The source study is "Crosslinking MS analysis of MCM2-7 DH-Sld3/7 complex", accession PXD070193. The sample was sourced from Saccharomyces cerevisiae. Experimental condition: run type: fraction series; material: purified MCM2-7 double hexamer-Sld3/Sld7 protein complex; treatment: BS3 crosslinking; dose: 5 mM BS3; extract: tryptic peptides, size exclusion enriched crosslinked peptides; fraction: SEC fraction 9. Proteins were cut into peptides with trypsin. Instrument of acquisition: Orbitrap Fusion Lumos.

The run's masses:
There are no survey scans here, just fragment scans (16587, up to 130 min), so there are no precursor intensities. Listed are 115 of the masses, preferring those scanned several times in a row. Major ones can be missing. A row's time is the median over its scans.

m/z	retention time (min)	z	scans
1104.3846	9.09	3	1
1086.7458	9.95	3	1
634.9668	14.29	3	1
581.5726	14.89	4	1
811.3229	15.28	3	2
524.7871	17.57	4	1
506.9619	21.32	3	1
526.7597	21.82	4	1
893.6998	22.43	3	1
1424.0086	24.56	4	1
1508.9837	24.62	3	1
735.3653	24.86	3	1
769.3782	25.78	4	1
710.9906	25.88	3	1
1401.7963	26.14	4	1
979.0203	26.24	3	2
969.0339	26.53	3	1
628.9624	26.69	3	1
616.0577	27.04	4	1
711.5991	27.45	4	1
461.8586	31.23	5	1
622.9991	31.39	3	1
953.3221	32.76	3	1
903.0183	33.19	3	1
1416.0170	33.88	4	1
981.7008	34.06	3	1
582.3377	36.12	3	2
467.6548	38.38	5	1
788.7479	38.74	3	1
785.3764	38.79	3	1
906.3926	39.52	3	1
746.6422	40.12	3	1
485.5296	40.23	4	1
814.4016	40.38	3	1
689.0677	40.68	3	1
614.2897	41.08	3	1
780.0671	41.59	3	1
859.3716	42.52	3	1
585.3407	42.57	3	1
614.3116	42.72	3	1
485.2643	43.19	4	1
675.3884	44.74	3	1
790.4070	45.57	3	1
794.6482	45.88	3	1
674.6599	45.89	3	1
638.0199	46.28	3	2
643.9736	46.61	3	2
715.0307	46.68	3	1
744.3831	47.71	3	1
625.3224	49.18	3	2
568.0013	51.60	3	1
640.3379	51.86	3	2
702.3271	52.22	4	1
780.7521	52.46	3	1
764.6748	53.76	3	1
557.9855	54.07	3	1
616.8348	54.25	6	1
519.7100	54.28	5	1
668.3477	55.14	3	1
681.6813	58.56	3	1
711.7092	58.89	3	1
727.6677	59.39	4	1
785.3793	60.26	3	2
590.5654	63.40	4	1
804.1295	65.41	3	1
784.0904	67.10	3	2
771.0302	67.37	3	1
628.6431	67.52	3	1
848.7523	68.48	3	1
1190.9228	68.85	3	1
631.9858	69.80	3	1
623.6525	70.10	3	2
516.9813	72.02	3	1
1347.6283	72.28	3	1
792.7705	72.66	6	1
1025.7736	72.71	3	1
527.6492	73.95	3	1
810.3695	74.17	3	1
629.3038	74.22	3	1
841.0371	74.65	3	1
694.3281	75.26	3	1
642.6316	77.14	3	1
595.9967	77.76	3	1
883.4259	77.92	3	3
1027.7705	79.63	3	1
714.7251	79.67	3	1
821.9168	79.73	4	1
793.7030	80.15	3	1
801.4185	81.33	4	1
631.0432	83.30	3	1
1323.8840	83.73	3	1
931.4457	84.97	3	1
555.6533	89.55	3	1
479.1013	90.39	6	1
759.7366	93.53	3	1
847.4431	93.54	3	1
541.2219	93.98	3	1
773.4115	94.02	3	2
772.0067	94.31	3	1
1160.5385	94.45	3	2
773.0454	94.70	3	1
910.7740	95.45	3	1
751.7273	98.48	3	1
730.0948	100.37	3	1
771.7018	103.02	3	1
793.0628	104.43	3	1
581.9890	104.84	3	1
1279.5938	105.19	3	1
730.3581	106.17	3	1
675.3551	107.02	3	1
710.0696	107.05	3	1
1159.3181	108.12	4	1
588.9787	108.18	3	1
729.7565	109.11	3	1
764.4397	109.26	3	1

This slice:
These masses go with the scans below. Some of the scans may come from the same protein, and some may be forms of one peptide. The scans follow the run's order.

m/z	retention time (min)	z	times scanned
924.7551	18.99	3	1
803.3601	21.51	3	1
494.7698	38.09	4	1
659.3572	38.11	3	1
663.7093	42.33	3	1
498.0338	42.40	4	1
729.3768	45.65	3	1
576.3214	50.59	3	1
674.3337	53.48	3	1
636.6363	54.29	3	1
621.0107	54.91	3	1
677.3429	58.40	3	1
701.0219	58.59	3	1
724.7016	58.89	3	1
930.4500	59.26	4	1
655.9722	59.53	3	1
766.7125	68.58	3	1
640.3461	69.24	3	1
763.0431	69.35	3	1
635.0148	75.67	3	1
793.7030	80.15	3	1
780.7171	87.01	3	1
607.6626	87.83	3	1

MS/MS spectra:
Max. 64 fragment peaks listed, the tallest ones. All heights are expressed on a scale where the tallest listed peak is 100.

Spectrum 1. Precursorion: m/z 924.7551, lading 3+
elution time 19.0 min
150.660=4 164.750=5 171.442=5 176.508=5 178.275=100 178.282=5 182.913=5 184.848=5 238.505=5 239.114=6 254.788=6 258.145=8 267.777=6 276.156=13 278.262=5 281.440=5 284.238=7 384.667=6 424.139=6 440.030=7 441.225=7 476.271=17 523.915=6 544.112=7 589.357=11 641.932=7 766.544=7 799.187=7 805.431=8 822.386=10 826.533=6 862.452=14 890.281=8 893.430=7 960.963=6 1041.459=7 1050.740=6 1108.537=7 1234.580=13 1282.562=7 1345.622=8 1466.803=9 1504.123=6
Proposed sequence: NIHTGNANAM(+15.99)QNQQEENGSEISIEK
Match probability: 0.90
What each peak is: 258.145: y2-H2O | 276.156: y2 | 476.271: y4 | 589.357: y5 | 805.431: y7 | 822.386: b8 | 862.452: y8 | 893.430: b9 | 1234.580: y11 | 1282.562: b12 | 1345.622: y12-NH3

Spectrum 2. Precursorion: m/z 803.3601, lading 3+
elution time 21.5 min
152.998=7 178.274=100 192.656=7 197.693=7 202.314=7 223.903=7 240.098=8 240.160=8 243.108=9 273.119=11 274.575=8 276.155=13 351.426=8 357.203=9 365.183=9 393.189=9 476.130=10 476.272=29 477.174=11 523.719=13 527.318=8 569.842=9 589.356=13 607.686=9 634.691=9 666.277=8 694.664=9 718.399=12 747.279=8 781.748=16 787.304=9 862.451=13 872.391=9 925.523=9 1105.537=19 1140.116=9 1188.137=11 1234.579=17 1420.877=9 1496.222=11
Against scan 1, the neutral mass is about 364.18 Da lighter. The peaks in common include that scan's y2, y4, y5, y8 and y11.
Proposed sequence: TGNANAM(+15.99)QNQQEENGSEISIEK
Match probability: 0.90
What each peak is: 243.108: GNA internal | 273.119: b3 | 276.155: y2 | 476.272: y4 | 589.356: y5 | 718.399: y6 | 787.304: b8-NH3 | 862.451: y8 | 1105.537: y10 | 1234.579: y11

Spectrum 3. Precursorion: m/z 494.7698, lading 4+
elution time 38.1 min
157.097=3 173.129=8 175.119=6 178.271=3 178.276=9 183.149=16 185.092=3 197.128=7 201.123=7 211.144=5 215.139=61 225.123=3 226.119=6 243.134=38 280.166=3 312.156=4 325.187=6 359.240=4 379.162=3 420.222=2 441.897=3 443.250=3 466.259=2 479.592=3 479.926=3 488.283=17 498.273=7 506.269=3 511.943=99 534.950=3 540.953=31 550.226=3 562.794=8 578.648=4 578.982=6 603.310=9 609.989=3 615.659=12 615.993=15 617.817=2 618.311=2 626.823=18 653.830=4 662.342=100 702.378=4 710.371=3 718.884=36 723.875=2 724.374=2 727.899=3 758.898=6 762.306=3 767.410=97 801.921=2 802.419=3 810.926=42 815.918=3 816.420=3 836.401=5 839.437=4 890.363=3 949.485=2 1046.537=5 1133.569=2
Proposed sequence: LELSPIAQERHVDEAIR
Match probability: 0.99
What each peak is: 157.097: SP-CO internal | 173.129: LS-CO internal | 175.119: y1 | 183.149: PI-CO internal | 185.092: SP internal | 201.123: LS internal | 211.144: PI internal | 215.139: a2 | 225.123: b2-H2O | 243.134: b2 | 359.240: y3 | 420.222: y7^2+ | 441.897: y11^3+ | 443.250: b4 | 479.592: y12^3+ | 479.926: y12^3+ iso1 | 488.283: y4 | 498.273: y8^2+ | 511.943: y13^3+ | 540.953: y14^3+ | 562.794: y9^2+ | 578.648: y15^3+ | 578.982: y15^3+ iso1 | 603.310: y5 | 617.817: y10-H2O^2+ | 618.311: y10-NH3^2+ | 626.823: y10^2+ | 653.830: y11-NH3^2+ | 662.342: y11^2+ | 702.378: y6 | 710.371: y12-NH3^2+ | 718.884: y12^2+ | 758.898: y13-NH3^2+ | 767.410: y13^2+ | 801.921: y14-H2O^2+ | 802.419: y14-NH3^2+ | 810.926: y14^2+ | 839.437: y7

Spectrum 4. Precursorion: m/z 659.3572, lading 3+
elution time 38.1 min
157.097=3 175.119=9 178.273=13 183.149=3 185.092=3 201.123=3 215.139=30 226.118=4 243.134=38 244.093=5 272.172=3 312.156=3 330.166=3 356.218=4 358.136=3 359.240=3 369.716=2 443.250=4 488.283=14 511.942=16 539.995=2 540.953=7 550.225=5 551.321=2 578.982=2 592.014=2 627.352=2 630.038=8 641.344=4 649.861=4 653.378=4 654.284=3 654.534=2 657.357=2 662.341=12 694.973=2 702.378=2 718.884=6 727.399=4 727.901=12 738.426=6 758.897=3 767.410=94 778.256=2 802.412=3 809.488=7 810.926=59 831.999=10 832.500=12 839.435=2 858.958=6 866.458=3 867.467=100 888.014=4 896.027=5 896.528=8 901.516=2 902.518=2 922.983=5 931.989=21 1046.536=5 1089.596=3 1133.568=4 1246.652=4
The same neutral mass as scan 3, at another charge and at about the same time. Recurring here: that scan's y4, y6, y7, y11^2+, y12^2+, y13^2+, y14^2+ and y14^3+.
Proposed sequence: LELSPIAQERHVDEAIR
Match probability: 0.99
What each peak is: 157.097: SP-CO internal | 175.119: y1 | 185.092: SP internal | 201.123: LS internal | 215.139: a2 | 243.134: b2 | 312.156: ELS-H2O internal | 330.166: ELS internal | 356.218: b3 | 359.240: y3 | 443.250: b4 | 488.283: y4 | 540.953: y14^3+ | 662.341: y11^2+ | 702.378: y6 | 718.884: y12^2+ | 758.897: y13-NH3^2+ | 767.410: y13^2+ | 802.412: y14-NH3^2+ | 810.926: y14^2+ | 839.435: y7 | 858.958: y15-NH3^2+ | 867.467: y15^2+ | 922.983: y16-H2O^2+ | 931.989: y16^2+

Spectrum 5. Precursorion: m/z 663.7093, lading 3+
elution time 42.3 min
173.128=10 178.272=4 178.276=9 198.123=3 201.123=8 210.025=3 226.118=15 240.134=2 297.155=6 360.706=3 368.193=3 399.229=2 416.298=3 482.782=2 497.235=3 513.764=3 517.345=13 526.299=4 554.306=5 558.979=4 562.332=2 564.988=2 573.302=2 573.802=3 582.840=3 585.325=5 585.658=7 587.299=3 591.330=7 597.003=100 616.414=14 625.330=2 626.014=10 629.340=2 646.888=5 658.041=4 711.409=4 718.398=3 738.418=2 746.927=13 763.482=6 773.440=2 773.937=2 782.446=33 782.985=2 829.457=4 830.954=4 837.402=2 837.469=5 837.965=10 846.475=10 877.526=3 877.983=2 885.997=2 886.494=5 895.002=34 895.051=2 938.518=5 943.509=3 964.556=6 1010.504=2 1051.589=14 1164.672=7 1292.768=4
Proposed sequence: LSPQAAEKLSSNFVTIRK
Match probability: 0.99
What each peak is: 173.128: a2 | 198.123: PQ-CO internal | 201.123: b2 | 226.118: PQ internal | 297.155: PQA internal | 368.193: PQAA internal | 416.298: y3 | 482.782: y8^2+ | 497.235: PQAAE internal | 517.345: y4 | 526.299: y9^2+ | 582.840: y10^2+ | 597.003: y16^3+ | 616.414: y5 | 625.330: PQAAEK internal | 626.014: y17^3+ | 646.888: y11^2+ | 711.409: y12^2+ | 738.418: y13-NH3^2+ | 746.927: y13^2+ | 763.482: y6 | 773.440: y14-H2O^2+ | 773.937: y14-NH3^2+ | 782.446: y14^2+ | 837.469: y15-H2O^2+ | 837.965: y15-NH3^2+ | 846.475: y15^2+ | 877.526: y7 | 885.997: y16-H2O^2+ | 886.494: y16-NH3^2+ | 895.002: y16^2+ | 964.556: y8 | 1051.589: y9 | 1164.672: y10 | 1292.768: y11

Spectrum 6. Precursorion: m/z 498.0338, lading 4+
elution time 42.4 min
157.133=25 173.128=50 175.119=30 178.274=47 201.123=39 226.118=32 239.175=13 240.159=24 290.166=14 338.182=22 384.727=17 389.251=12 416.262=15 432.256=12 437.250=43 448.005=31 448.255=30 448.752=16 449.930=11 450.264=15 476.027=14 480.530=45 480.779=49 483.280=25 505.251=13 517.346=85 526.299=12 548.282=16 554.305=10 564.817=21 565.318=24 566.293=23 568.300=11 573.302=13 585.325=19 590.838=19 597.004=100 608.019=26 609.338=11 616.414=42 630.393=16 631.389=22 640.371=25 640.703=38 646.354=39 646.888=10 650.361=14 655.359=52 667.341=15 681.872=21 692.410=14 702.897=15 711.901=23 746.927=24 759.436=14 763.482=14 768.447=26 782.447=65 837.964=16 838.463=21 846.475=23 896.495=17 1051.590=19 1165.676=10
The same neutral mass as scan 5, at another charge and at about the same time. The peaks in common include that scan's y6, y9, y9^2+, y11^2+, y13^2+, y14^2+, y15^2+ and y16^3+.
Proposed sequence: LSPQAAEKLSSNFVTIRK
Match probability: 0.99
What each peak is: 173.128: a2 | 201.123: b2 | 448.005: y16^4+ | 448.255: y16^4+ iso1 | 517.346: y4 | 526.299: y9^2+ | 548.282: b11-NH3^2+ | 597.004: y16^3+ | 616.414: y5 | 646.888: y11^2+ | 702.897: y12-NH3^2+ | 746.927: y13^2+ | 763.482: y6 | 782.447: y14^2+ | 837.964: y15-NH3^2+ | 838.463: y15-NH3^2+ iso1 | 846.475: y15^2+ | 1051.590: y9

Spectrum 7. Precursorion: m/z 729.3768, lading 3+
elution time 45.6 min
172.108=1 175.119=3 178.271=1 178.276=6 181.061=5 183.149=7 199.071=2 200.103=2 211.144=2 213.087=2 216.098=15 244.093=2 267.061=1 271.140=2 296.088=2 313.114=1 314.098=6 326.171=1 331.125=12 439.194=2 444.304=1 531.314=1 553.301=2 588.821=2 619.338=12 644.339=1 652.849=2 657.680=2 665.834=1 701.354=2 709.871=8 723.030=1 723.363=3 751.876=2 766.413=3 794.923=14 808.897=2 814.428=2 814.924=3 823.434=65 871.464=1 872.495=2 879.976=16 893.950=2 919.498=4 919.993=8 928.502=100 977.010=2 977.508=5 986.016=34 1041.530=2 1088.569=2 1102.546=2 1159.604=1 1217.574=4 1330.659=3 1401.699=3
Proposed sequence: SQDPIGGLNQASGTSLSEIRR
Match probability: 0.99
What each peak is: 172.108: QA-CO internal | 175.119: y1 | 183.149: PI-CO internal | 199.071: b2-NH3 | 200.103: QA internal | 211.144: PI internal | 213.087: DP internal | 216.098: b2 | 244.093: QD internal | 313.114: b3-H2O | 314.098: b3-NH3 | 326.171: DPI internal | 331.125: b3 | 444.304: y3 | 553.301: y10^2+ | 588.821: y11^2+ | 619.338: y18^3+ | 644.339: y12-NH3^2+ | 652.849: y12^2+ | 657.680: y19^3+ | 701.354: y13-NH3^2+ | 709.871: y13^2+ | 766.413: y14^2+ | 794.923: y15^2+ | 814.428: y16-H2O^2+ | 814.924: y16-NH3^2+ | 823.434: y16^2+ | 871.464: y17-NH3^2+ | 879.976: y17^2+ | 919.498: y18-H2O^2+ | 919.993: y18-NH3^2+ | 928.502: y18^2+ | 977.010: y19-H2O^2+ | 977.508: y19-NH3^2+ | 986.016: y19^2+ | 1041.530: y20-NH3^2+ | 1088.569: y10-NH3 | 1159.604: y11-NH3 | 1401.699: y13-NH3

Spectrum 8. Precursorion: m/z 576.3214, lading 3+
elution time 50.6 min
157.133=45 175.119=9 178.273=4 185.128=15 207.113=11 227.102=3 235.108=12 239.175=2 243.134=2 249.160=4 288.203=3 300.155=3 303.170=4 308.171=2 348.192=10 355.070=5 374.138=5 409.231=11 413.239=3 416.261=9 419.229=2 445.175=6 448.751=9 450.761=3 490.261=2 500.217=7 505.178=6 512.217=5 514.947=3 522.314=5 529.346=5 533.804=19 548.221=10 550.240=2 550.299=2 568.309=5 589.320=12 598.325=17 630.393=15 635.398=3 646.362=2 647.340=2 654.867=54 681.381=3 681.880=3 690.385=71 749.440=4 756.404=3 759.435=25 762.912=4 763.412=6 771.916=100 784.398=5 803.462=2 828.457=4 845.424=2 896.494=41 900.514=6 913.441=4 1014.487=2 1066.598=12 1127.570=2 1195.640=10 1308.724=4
Proposed sequence: ALYALEK(+42.01)HETIQLR
Match probability: 0.90
What each peak is: 157.133: a2 | 175.119: y1 | 185.128: b2 | 207.113: YA-CO internal | 235.108: YA internal | 243.134: LE internal | 288.203: y2 | 300.155: EK(+42.01) internal | 308.171: K(+42.01)H internal | 348.192: b3 | 413.239: LEK(+42.01) internal | 416.261: y3 | 419.229: b4 | 448.751: y7^2+ | 514.947: y12^3+ | 529.346: y4 | 533.804: y8^2+ | 550.299: LEK(+42.01)H internal | 589.320: y9-H2O^2+ | 598.325: y9^2+ | 630.393: y5 | 647.340: b11-H2O^2+ | 654.867: y10^2+ | 681.381: y11-H2O^2+ | 681.880: y11-H2O^2+ iso1 | 690.385: y11^2+ | 759.435: y6 | 762.912: y12-H2O^2+ | 763.412: y12-H2O^2+ iso1 | 771.916: y12^2+ | 828.457: y13^2+ | 896.494: y7 | 1066.598: y8 | 1195.640: y9 | 1308.724: y10

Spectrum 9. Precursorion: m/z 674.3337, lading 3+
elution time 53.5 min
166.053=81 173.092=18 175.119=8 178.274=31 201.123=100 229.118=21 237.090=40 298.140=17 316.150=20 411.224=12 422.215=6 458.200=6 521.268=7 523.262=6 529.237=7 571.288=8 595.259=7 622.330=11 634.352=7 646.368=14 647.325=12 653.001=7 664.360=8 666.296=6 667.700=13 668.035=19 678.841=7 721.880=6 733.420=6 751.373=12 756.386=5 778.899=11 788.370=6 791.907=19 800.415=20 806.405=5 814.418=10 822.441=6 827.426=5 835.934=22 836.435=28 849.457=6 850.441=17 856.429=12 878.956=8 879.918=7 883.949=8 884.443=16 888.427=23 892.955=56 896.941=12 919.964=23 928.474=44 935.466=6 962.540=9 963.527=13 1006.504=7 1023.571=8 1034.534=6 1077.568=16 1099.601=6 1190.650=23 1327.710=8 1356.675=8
Proposed sequence: DISIANHVINIHTGNANAM(+15.99)
Match probability: 0.99
What each peak is: 166.053: y1 | 173.092: y2-CH4SO | 201.123: a2 | 229.118: b2 | 237.090: y2 | 298.140: b3-H2O | 316.150: b3 | 411.224: b4-H2O | 422.215: ANHV internal | 529.237: y6-CH4SO | 653.001: parent-CH4SO^3+ | 664.360: b12^2+ | 751.373: b7 | 788.370: y15-NH3^2+ | 791.907: b15-NH3^2+ | 800.415: b15^2+ | 822.441: a8 | 827.426: b16-NH3^2+ | 835.934: b16^2+ | 836.435: b16^2+ iso1 | 850.441: b8 | 883.949: b17-H2O^2+ | 884.443: b17-NH3^2+ | 888.427: y17-NH3^2+ | 892.955: b17^2+ | 896.941: y17^2+ | 919.964: b18-NH3^2+ | 928.474: b18^2+ | 963.527: b9 | 1077.568: b10 | 1190.650: b11 | 1327.710: b12

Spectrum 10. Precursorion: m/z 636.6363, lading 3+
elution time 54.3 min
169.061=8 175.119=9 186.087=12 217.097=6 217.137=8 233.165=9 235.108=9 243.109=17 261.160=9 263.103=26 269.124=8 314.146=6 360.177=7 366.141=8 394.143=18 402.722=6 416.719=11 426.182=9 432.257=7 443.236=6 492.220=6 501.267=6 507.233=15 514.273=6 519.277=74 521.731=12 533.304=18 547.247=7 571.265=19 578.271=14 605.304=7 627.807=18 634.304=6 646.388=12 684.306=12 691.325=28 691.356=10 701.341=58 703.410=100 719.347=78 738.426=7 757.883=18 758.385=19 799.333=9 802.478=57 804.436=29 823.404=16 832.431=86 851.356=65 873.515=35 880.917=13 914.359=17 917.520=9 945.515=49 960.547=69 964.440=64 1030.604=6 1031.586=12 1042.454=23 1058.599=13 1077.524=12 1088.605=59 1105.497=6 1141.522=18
Proposed sequence: FDMIFIVKDDHNEER
Match probability: 0.99
What each peak is: 175.119: y1 | 235.108: a2 | 263.103: b2 | 394.143: b3 | 521.731: y8^2+ | 547.247: y4 | 571.265: y9^2+ | 627.807: y10^2+ | 684.306: y5 | 701.341: y11^2+ | 757.883: y12^2+ | 758.385: y12^2+ iso1 | 799.333: y6 | 823.404: y13^2+ | 880.917: y14^2+ | 914.359: y7 | 1042.454: y8 | 1141.522: y9
Probable co-eluting peptide: YRGDINILLC(+57.02)GDPSTSK (3+, m/z 636.99): 492.220: b4 | 519.277: y5 | 605.304: b5 | 634.304: y6 | 691.325: y7 | 719.347: b6 | 832.431: b7 | 851.356: y8 | 945.515: b8 | 964.440: y9 | 1058.599: b9 | 1077.524: y10

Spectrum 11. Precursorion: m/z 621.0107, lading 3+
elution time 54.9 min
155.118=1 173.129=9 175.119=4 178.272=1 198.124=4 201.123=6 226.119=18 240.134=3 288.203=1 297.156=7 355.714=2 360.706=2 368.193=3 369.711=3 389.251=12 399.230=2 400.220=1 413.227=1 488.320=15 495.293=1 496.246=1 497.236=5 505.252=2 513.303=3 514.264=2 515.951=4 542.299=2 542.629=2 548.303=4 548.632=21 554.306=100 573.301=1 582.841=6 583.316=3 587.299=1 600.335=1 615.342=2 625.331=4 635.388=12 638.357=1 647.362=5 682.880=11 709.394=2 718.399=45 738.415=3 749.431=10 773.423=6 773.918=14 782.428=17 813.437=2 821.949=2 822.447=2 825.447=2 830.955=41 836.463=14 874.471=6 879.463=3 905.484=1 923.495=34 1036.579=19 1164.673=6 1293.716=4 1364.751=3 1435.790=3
Relative to scan 5, this peptide measures about 128.10 Da lighter. Recurring here: scan 5's b2. Shifted by that mass: scan 5's y3 to 288.203 (y2 here), y4 to 389.251 (y3 here), y5 to 488.320 (y4 here), y6 to 635.388 (y5 here), y7 to 749.431 (y6 here).
Proposed sequence: LSPQAAEKLSSNFVTIR
Match probability: 0.99
What each peak is: 173.129: a2 | 175.119: y1 | 198.124: PQ-CO internal | 201.123: b2 | 226.119: PQ internal | 288.203: y2 | 297.156: PQA internal | 368.193: PQAA internal | 389.251: y3 | 400.220: AAEK internal | 413.227: b8^2+ | 488.320: y4 | 497.236: PQAAE internal | 554.306: y15^3+ | 582.841: y10^2+ | 583.316: y16^3+ | 615.342: parent-NH3^3+ | 625.331: PQAAEK internal | 635.388: y5 | 638.357: y11-H2O^2+ | 647.362: y11^2+ | 682.880: y12^2+ | 709.394: y13-H2O^2+ | 718.399: y13^2+ | 749.431: y6 | 773.423: y14-H2O^2+ | 773.918: y14-NH3^2+ | 782.428: y14^2+ | 821.949: y15-H2O^2+ | 822.447: y15-NH3^2+ | 825.447: b8 | 830.955: y15^2+ | 836.463: y7 | 874.471: y16^2+ | 905.484: y8-H2O | 923.495: y8 | 1036.579: y9 | 1164.673: y10 | 1293.716: y11 | 1364.751: y12 | 1435.790: y13

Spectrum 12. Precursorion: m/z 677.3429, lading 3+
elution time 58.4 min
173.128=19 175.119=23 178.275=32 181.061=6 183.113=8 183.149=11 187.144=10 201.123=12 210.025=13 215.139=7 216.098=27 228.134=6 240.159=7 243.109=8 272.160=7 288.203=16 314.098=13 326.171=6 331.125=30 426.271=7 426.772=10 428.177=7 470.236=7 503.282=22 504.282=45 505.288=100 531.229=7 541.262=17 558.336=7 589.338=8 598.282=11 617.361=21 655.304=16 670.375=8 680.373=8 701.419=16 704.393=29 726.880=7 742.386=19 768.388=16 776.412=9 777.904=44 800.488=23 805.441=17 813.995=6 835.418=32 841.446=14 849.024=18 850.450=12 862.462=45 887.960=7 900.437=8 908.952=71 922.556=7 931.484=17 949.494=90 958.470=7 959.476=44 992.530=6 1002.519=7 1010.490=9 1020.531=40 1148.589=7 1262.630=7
Compared with scan 7, the neutral mass is about 156.10 Da lighter. Shared peaks include that scan's b2, b3 and y1. Moved by the same mass, divided by the ion's charge: scan 7's y3 to 288.203 (y2 here), y18^2+ to 850.450 (y17^2+ here).
Proposed sequence: SQDPIGGLNQASGTSLSEIR
Match probability: 0.99
What each peak is: 173.128: SL-CO internal | 175.119: y1 | 183.113: SL-H2O internal | 201.123: SL internal | 216.098: b2 | 228.134: LN internal | 243.109: NQ internal | 288.203: y2 | 314.098: b3-NH3 | 326.171: DPI internal | 331.125: b3 | 428.177: b4 | 504.282: y4 | 541.262: b5 | 598.282: b6 | 617.361: y5 | 655.304: b7 | 704.393: y6 | 768.388: b8 | 805.441: y7 | 841.446: y17-H2O^2+ | 850.450: y17^2+ | 862.462: y8 | 931.484: y9-H2O | 949.494: y9 | 1002.519: y10-H2O | 1010.490: b10 | 1020.531: y10 | 1148.589: y11 | 1262.630: y12

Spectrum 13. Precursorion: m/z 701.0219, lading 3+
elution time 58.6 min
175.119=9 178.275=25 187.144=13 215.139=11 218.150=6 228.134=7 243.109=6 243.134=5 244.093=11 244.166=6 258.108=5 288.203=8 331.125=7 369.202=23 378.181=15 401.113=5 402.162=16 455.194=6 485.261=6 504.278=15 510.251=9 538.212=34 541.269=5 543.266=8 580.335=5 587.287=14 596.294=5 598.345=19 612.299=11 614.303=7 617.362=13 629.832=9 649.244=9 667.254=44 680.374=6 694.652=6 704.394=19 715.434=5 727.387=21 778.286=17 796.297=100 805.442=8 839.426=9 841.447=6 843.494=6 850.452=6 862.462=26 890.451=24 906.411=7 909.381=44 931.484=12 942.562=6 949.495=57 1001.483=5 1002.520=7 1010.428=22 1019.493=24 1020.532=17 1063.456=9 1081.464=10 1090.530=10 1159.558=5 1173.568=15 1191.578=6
Compared with scan 12, this peptide measures about 71.04 Da heavier. The peaks in common include that scan's y4, y5, y6, y7, y8, y9, y10 and y17^2+. Shifted by that mass: scan 12's b3 to 402.162 (b4 here), b5 to 612.299 (b6 here), b8 to 839.426 (b9 here).
Proposed sequence: ASQDPIGGLNQASGTSLSEIR
Match probability: 0.99
What each peak is: 175.119: y1 | 228.134: IGG internal | 288.203: y2 | 331.125: SQD internal | 402.162: b4 | 504.278: y4 | 612.299: b6 | 617.362: y5 | 704.394: y6 | 805.442: y7 | 839.426: b9 | 841.447: y17-H2O^2+ | 850.452: y17^2+ | 862.462: y8 | 931.484: y9-H2O | 949.495: y9 | 1002.520: y10-H2O | 1020.532: y10

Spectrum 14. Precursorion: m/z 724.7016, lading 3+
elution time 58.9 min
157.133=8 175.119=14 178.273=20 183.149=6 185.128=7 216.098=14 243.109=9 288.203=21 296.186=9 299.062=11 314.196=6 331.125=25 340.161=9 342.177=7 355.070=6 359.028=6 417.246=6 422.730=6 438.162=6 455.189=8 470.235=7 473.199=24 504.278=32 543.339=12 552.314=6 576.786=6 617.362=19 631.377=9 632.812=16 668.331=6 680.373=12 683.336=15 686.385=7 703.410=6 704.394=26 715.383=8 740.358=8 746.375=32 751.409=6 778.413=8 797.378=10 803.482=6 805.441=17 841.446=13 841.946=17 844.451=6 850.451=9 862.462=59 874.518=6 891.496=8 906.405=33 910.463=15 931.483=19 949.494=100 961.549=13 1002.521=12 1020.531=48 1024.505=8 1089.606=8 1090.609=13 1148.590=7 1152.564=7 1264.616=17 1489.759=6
Relative to scan 13, the neutral mass is about 71.04 Da heavier. The peaks in common include that scan's y4, y5, y6, y7, y8, y9, y10 and y17^2+. Shifted by that mass: that scan's b4 to 473.199 (b5 here), b6 to 683.336 (b7 here), b9 to 910.463 (b10 here).
Proposed sequence: AASQDPIGGLNQASGTSLSEIR
Match probability: 0.99
What each peak is: 175.119: y1 | 216.098: SQ internal | 243.109: NQ internal | 288.203: y2 | 331.125: SQD internal | 340.161: b4-H2O | 342.177: GGLN internal | 417.246: y3 | 422.730: y8-H2O^2+ | 455.189: b5-H2O | 473.199: b5 | 504.278: y4 | 552.314: PIGGLN internal | 617.362: y5 | 683.336: b7 | 686.385: y6-H2O | 704.394: y6 | 740.358: b8 | 797.378: b9 | 805.441: y7 | 841.446: y17-H2O^2+ | 841.946: y17-NH3^2+ | 844.451: y8-H2O | 850.451: y17^2+ | 862.462: y8 | 910.463: b10 | 931.483: y9-H2O | 949.494: y9 | 1002.521: y10-H2O | 1020.531: y10 | 1024.505: b11 | 1148.590: y11 | 1152.564: b12 | 1489.759: y15

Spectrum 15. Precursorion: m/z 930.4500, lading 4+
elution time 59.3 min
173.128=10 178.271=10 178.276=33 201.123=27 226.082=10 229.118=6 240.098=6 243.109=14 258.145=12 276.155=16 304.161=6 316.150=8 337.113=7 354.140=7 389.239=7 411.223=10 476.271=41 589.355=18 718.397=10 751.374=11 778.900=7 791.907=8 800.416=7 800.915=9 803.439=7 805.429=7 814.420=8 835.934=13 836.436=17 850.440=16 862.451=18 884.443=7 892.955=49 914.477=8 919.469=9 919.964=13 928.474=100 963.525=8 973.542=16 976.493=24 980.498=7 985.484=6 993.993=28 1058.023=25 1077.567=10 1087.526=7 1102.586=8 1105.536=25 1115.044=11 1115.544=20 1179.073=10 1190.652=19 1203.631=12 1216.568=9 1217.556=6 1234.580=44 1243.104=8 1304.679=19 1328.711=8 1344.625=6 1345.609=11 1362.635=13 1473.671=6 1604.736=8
Compared with scan 1, this peptide measures about 946.53 Da heavier. Recurring here: scan 1's y2, y4, y5, y7, y8 and y11.
Proposed sequence: DISIANHVINIHTGNANAMQNQQEENGSEISIEK
Match probability: 0.98
What each peak is: 201.123: a2 | 229.118: b2 | 243.109: QN internal | 258.145: y2-H2O | 276.155: y2 | 316.150: b3 | 389.239: y3 | 411.223: b4-H2O | 476.271: y4 | 589.355: y5 | 718.397: y6 | 751.374: b7 | 791.907: b15-NH3^2+ | 800.416: b15^2+ | 800.915: b15^2+ iso1 | 805.429: y7 | 835.934: b16^2+ | 836.436: b16^2+ iso1 | 850.440: b8 | 862.451: y8 | 884.443: b17-NH3^2+ | 892.955: b17^2+ | 919.469: b18-H2O^2+ | 919.964: b18-NH3^2+ | 928.474: b18^2+ | 963.525: b9 | 976.493: y9 | 985.484: b19-NH3^2+ | 993.993: b19^2+ | 1058.023: b20^2+ | 1077.567: b10 | 1087.526: y10-H2O | 1105.536: y10 | 1115.044: b21^2+ | 1115.544: b21^2+ iso1 | 1179.073: b22^2+ | 1190.652: b11 | 1216.568: y11-H2O | 1217.556: y11-NH3 | 1234.580: y11 | 1243.104: b23^2+ | 1344.625: y12-H2O | 1345.609: y12-NH3 | 1362.635: y12 | 1473.671: y13-NH3 | 1604.736: y14

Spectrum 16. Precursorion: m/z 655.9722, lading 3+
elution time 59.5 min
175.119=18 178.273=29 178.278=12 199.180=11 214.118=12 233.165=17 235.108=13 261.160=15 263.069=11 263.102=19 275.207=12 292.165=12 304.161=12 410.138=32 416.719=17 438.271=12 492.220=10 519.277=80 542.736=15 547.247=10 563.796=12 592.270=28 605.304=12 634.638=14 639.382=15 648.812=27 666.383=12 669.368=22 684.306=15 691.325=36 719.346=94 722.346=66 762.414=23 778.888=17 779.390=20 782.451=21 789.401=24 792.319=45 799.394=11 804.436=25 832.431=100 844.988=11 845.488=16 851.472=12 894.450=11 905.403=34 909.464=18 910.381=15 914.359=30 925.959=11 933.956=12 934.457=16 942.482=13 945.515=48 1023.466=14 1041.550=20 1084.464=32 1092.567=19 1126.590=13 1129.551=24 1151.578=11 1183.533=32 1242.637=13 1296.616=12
Relative to scan 10, the neutral mass is about 58.01 Da heavier. The peaks in common include that scan's b2, y1, y4, y5 and y7.
Proposed sequence: FDM(+15.99)IFIVK(+42.01)DDHNEER
Match probability: 0.90
What each peak is: 175.119: y1 | 235.108: a2 | 263.102: b2 | 304.161: y2 | 410.138: b3 | 542.736: y8^2+ | 547.247: y4 | 592.270: y9^2+ | 634.638: parent-CH4SO^3+ | 648.812: y10^2+ | 684.306: y5 | 722.346: y11^2+ | 778.888: y12^2+ | 779.390: y12^2+ iso1 | 914.359: y7 | 1084.464: y8 | 1183.533: y9 | 1296.616: y10

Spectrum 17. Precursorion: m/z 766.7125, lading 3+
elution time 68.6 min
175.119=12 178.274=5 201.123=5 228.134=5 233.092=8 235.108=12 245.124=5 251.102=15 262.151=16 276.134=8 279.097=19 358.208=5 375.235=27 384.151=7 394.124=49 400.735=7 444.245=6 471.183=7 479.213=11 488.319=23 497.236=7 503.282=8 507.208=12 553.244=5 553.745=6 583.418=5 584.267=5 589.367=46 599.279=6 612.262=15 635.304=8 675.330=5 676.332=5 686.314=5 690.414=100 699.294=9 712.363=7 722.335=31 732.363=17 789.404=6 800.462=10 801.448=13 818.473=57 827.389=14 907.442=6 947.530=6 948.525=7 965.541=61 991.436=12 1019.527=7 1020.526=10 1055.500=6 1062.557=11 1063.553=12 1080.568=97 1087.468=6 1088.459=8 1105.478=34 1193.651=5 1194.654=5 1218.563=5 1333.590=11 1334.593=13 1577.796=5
Proposed sequence: YDDLKSPGDNIDFQTTILSR
Match probability: 0.99
What each peak is: 175.119: y1 | 201.123: LS internal | 228.134: NI internal | 245.124: y2-NH3 | 251.102: a2 | 262.151: y2 | 276.134: FQ internal | 279.097: b2 | 358.208: y3-NH3 | 375.235: y3 | 384.151: PGDN internal | 394.124: b3 | 400.735: y7-H2O^2+ | 444.245: DLKS internal | 479.213: a4 | 488.319: y4 | 497.236: PGDNI internal | 507.208: b4 | 553.244: b10^2+ | 553.745: b10^2+ iso1 | 589.367: y5 | 612.262: PGDNID internal | 635.304: b5 | 690.414: y6 | 712.363: y19^3+ | 722.335: b6 | 800.462: y7-H2O | 801.448: y7-NH3 | 818.473: y7 | 947.530: y8-H2O | 948.525: y8-H2O iso1 | 965.541: y8 | 991.436: b9 | 1062.557: y9-H2O | 1063.553: y9-H2O iso1 | 1080.568: y9 | 1087.468: b10-H2O | 1088.459: b10-NH3 | 1105.478: b10 | 1193.651: y10 | 1194.654: y10 iso1 | 1218.563: b11 | 1333.590: b12 | 1334.593: b12 iso1

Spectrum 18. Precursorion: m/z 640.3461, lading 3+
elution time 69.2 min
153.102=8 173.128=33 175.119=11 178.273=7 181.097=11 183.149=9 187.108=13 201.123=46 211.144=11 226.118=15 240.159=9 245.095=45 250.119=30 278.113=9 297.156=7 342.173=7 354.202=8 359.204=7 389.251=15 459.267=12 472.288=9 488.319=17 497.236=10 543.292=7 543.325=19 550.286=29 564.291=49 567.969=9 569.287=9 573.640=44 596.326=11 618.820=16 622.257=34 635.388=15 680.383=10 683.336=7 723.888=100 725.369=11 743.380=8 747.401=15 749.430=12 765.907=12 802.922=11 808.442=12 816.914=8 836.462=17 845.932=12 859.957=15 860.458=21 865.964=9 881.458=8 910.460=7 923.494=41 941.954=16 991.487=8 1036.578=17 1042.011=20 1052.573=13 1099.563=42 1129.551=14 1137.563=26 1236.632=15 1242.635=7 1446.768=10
Compared with scan 11, the neutral mass is about 58.01 Da heavier. The peaks in common include scan 11's y1, y3, y4, y5, y6, y7, y8 and y9. Moved by the same mass, divided by the ion's charge: that scan's y13^2+ to 747.401, y15^2+ to 859.957, y15^3+ to 573.640.
Proposed sequence: LSPQAAEK(+58.01)LSSNFVTIR
Match probability: 0.70
What each peak is: 173.128: a2 | 175.119: y1 | 201.123: b2 | 297.156: PQA internal | 389.251: y3 | 488.319: y4 | 497.236: PQAAE internal | 573.640: y15^3+ | 635.388: y5 | 683.336: PQAAEK(+58.01) internal | 747.401: y13^2+ | 749.430: y6 | 802.922: y14-NH3^2+ | 836.462: y7 | 859.957: y15^2+ | 860.458: y15^2+ iso1 | 923.494: y8 | 1036.578: y9

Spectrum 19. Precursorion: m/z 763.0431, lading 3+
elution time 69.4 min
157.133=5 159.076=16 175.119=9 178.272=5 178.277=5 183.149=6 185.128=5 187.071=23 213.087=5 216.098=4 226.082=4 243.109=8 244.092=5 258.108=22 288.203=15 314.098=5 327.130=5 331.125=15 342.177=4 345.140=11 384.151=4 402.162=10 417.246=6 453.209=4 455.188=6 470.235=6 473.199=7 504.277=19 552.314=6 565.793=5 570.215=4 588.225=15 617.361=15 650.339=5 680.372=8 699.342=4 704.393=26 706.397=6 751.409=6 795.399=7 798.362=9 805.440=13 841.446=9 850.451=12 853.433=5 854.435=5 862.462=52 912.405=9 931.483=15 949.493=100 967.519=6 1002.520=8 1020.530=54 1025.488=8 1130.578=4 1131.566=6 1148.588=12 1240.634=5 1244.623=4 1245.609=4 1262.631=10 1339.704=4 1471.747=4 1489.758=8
Relative to scan 14, this peptide measures about 115.02 Da heavier. Shared peaks include scan 14's y6, y7, y8, y9, y10, y11, y15 and y17^2+. Shifted by that mass: scan 14's b5 to 588.225 (b6 here), b7 to 798.362 (b8 here), b9 to 912.405 (b10 here), b10 to 1025.488 (b11 here).
Proposed sequence: DAASQDPIGGLNQASGTSLSEIR
Match probability: 0.99
What each peak is: 159.076: a2 | 175.119: y1 | 187.071: b2 | 213.087: DP internal | 216.098: SQ internal | 243.109: NQ internal | 244.092: QD internal | 258.108: b3 | 288.203: y2 | 327.130: b4-H2O | 331.125: SQD internal | 342.177: GGLN internal | 345.140: b4 | 402.162: ASQD internal | 417.246: y3 | 455.188: b5-H2O | 473.199: b5 | 504.277: y4 | 552.314: PIGGLN internal | 565.793: y11-H2O^2+ | 570.215: b6-H2O | 588.225: b6 | 617.361: y5 | 704.393: y6 | 798.362: b8 | 805.440: y7 | 841.446: y17-H2O^2+ | 850.451: y17^2+ | 862.462: y8 | 912.405: b10 | 931.483: y9-H2O | 949.493: y9 | 1002.520: y10-H2O | 1020.530: y10 | 1025.488: b11 | 1130.578: y11-H2O | 1131.566: y11-NH3 | 1148.588: y11 | 1244.623: y12-H2O | 1245.609: y12-NH3 | 1262.631: y12 | 1471.747: y15-H2O | 1489.758: y15

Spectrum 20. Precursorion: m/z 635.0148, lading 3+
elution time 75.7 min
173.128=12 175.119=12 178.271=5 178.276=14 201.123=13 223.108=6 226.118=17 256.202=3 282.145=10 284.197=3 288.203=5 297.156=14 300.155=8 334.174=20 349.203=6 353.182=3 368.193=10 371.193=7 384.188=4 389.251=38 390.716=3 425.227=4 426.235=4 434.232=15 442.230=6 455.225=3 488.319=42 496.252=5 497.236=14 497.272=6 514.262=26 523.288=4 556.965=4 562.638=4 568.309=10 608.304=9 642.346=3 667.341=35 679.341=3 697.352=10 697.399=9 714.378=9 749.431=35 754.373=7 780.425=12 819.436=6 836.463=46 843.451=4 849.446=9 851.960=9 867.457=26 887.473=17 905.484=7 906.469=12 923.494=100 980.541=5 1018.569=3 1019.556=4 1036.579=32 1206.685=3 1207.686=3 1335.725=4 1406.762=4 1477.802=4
Compared with scan 11, this peptide measures about 42.01 Da heavier. Shared peaks include that scan's y1, y2, y3, y4, y6, y7, y8 and y9. Moved by the same mass, divided by the ion's charge: scan 11's b8 to 867.457, b8^2+ to 434.232, y10 to 1206.685, y11 to 1335.725, y12 to 1406.762.
Proposed sequence: LSPQAAEK(+42.01)LSSNFVTIR
Match probability: 0.90
What each peak is: 173.128: a2 | 175.119: y1 | 201.123: b2 | 226.118: PQ internal | 256.202: K(+42.01)L-CO internal | 282.145: EK(+42.01)-H2O internal | 284.197: K(+42.01)L internal | 288.203: y2 | 297.156: PQA internal | 300.155: EK(+42.01) internal | 353.182: AEK(+42.01)-H2O internal | 368.193: PQAA internal | 371.193: AEK(+42.01) internal | 384.188: SPQA internal | 389.251: y3 | 425.227: b8-H2O^2+ | 426.235: b4 | 434.232: b8^2+ | 442.230: AAEK(+42.01) internal | 488.319: y4 | 497.236: PQAAE internal | 497.272: b5 | 568.309: b6 | 667.341: PQAAEK(+42.01) internal | 679.341: b7-H2O | 697.352: b7 | 749.431: y6 | 819.436: y7-NH3 | 836.463: y7 | 843.451: y15-NH3^2+ | 849.446: b8-H2O | 851.960: y15^2+ | 867.457: b8 | 905.484: y8-H2O | 906.469: y8-NH3 | 923.494: y8 | 980.541: b9 | 1018.569: y9-H2O | 1019.556: y9-NH3 | 1036.579: y9 | 1206.685: y10 | 1207.686: y10 iso1 | 1335.725: y11 | 1406.762: y12 | 1477.802: y13

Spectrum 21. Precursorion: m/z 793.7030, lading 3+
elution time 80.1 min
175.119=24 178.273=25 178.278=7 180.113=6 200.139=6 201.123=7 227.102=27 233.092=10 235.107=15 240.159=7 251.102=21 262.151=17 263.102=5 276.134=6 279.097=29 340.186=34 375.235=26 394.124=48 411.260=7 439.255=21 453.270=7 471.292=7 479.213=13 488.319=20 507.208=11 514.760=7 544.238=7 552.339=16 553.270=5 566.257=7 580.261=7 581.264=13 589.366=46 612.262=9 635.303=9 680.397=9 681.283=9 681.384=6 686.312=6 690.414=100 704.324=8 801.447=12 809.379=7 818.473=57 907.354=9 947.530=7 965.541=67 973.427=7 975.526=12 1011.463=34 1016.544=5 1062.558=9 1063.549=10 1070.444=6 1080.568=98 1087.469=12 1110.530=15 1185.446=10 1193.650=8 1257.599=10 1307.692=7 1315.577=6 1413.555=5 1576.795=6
Proposed sequence: YDDLKS(+79.97)PGDNIDFQTTILSR isolated at M+1
Match probability: 0.99
What each peak is: 175.119: y1 | 201.123: LS internal | 235.107: DF-CO internal | 251.102: a2 | 262.151: y2 | 263.102: DF internal | 276.134: FQ internal | 279.097: b2 | 375.235: y3 | 394.124: b3 | 471.292: y4-NH3 | 479.213: a4 | 488.319: y4 | 507.208: b4 | 544.238: b10-H3PO4^2+ | 589.366: y5 | 612.262: PGDNID internal | 635.303: b5 | 690.414: y6 | 704.324: b6-H3PO4 | 801.447: y7-NH3 | 818.473: y7 | 947.530: y8-H2O | 965.541: y8 | 973.427: b9-H3PO4 | 1062.558: y9-H2O | 1063.549: y9-NH3 | 1080.568: y9 | 1087.469: b10-H3PO4 | 1185.446: b10 | 1193.650: y10 | 1307.692: y11 | 1315.577: b12-H3PO4 | 1413.555: b12 | 1576.795: y14

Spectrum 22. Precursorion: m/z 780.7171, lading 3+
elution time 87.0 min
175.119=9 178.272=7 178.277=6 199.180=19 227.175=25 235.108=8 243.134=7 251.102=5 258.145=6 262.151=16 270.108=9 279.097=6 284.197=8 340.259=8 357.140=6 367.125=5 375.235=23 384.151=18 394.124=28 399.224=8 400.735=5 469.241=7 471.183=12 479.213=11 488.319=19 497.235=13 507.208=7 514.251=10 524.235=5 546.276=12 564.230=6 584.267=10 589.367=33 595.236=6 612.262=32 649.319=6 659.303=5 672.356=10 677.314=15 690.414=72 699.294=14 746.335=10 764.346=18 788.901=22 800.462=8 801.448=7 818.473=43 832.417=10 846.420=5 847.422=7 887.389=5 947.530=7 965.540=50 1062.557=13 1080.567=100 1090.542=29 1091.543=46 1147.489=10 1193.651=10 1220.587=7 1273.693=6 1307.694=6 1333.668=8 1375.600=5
Compared with scan 17, this peptide measures about 42.01 Da heavier. Shared peaks include scan 17's y3, y4, y5, y6, y7, y8, y9 and y10. Shifted by that mass: that scan's b5 to 677.314, b6 to 764.346, b10 to 1147.489, b12 to 1375.600.
Proposed sequence: YDDLK(+42.01)SPGDNIDFQTTILSR
Match probability: 0.90
What each peak is: 175.119: y1 | 199.180: IL-CO internal | 227.175: IL internal | 251.102: a2 | 258.145: K(+42.01)S internal | 262.151: y2 | 270.108: PGD internal | 279.097: b2 | 284.197: LK(+42.01) internal | 357.140: SPGD internal | 375.235: y3 | 384.151: PGDN internal | 394.124: b3 | 399.224: DLK(+42.01) internal | 400.735: y7-H2O^2+ | 479.213: a4 | 488.319: y4 | 497.235: PGDNI internal | 507.208: b4 | 514.251: DDLK(+42.01) internal | 589.367: y5 | 612.262: PGDNID internal | 649.319: a5 | 659.303: b5-H2O | 677.314: b5 | 690.414: y6 | 746.335: b6-H2O | 764.346: b6 | 788.901: y14^2+ | 800.462: y7-H2O | 801.448: y7-NH3 | 818.473: y7 | 832.417: y15^2+ | 947.530: y8-H2O | 965.540: y8 | 1062.557: y9-H2O | 1080.567: y9 | 1147.489: b10 | 1193.651: y10 | 1307.694: y11 | 1375.600: b12

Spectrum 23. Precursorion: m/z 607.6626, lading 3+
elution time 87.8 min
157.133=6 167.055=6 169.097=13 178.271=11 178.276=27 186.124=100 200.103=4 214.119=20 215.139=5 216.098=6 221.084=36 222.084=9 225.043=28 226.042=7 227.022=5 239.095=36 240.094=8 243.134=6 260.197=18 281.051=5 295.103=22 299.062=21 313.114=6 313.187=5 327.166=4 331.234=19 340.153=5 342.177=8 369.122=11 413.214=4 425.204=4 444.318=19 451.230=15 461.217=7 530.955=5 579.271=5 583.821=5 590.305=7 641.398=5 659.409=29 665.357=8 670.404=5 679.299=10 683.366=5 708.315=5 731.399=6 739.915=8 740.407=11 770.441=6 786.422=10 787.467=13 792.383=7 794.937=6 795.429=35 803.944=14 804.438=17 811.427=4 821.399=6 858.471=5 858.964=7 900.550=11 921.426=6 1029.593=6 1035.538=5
Proposed sequence: no confident match

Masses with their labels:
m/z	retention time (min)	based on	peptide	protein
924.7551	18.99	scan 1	NIHTGNANAM(+15.99)QNQQEENGSEISIEK	MCM5
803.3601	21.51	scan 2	TGNANAM(+15.99)QNQQEENGSEISIEK	MCM5
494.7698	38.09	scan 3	LELSPIAQERHVDEAIR	MCM5
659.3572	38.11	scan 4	LELSPIAQERHVDEAIR	MCM5
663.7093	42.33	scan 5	LSPQAAEKLSSNFVTIRK	MCM5
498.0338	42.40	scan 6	LSPQAAEKLSSNFVTIRK	MCM5
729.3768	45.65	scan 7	SQDPIGGLNQASGTSLSEIRR	MCM5
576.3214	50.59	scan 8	ALYALEK(+42.01)HETIQLR	MCM5
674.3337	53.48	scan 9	DISIANHVINIHTGNANAM(+15.99)	MCM5
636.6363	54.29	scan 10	FDMIFIVKDDHNEER	MCM5
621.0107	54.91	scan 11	LSPQAAEKLSSNFVTIR	MCM5
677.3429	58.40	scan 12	SQDPIGGLNQASGTSLSEIR	MCM5
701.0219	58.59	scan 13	ASQDPIGGLNQASGTSLSEIR	MCM5
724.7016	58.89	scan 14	AASQDPIGGLNQASGTSLSEIR	MCM5
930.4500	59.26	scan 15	DISIANHVINIHTGNANAMQNQQEENGSEISIEK	MCM5
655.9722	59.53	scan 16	FDM(+15.99)IFIVK(+42.01)DDHNEER	MCM5
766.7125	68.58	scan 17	YDDLKSPGDNIDFQTTILSR	MCM5
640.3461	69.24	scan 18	LSPQAAEK(+58.01)LSSNFVTIR (uncertain)	MCM5, if the peptide is right
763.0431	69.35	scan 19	DAASQDPIGGLNQASGTSLSEIR	MCM5
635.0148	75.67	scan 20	LSPQAAEK(+42.01)LSSNFVTIR	MCM5
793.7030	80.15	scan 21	YDDLKS(+79.97)PGDNIDFQTTILSR isolated at M+1	MCM5
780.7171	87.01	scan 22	YDDLK(+42.01)SPGDNIDFQTTILSR	MCM5
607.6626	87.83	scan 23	not assigned	-

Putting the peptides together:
- Scans 1, 2, 3, 4, 5, 6, 7, 8, 9, 10, 11, 12, 13, 14, 15, 16, 17, 19, 20, 21 and 22: 15 peptides of Minichromosome maintenance protein 5 (MCM5, P29496). These scans cover residues 530-598, 614-631, 666-682, 690-713 and 751-764 of its 775 residues. Scan 18 may belong here too.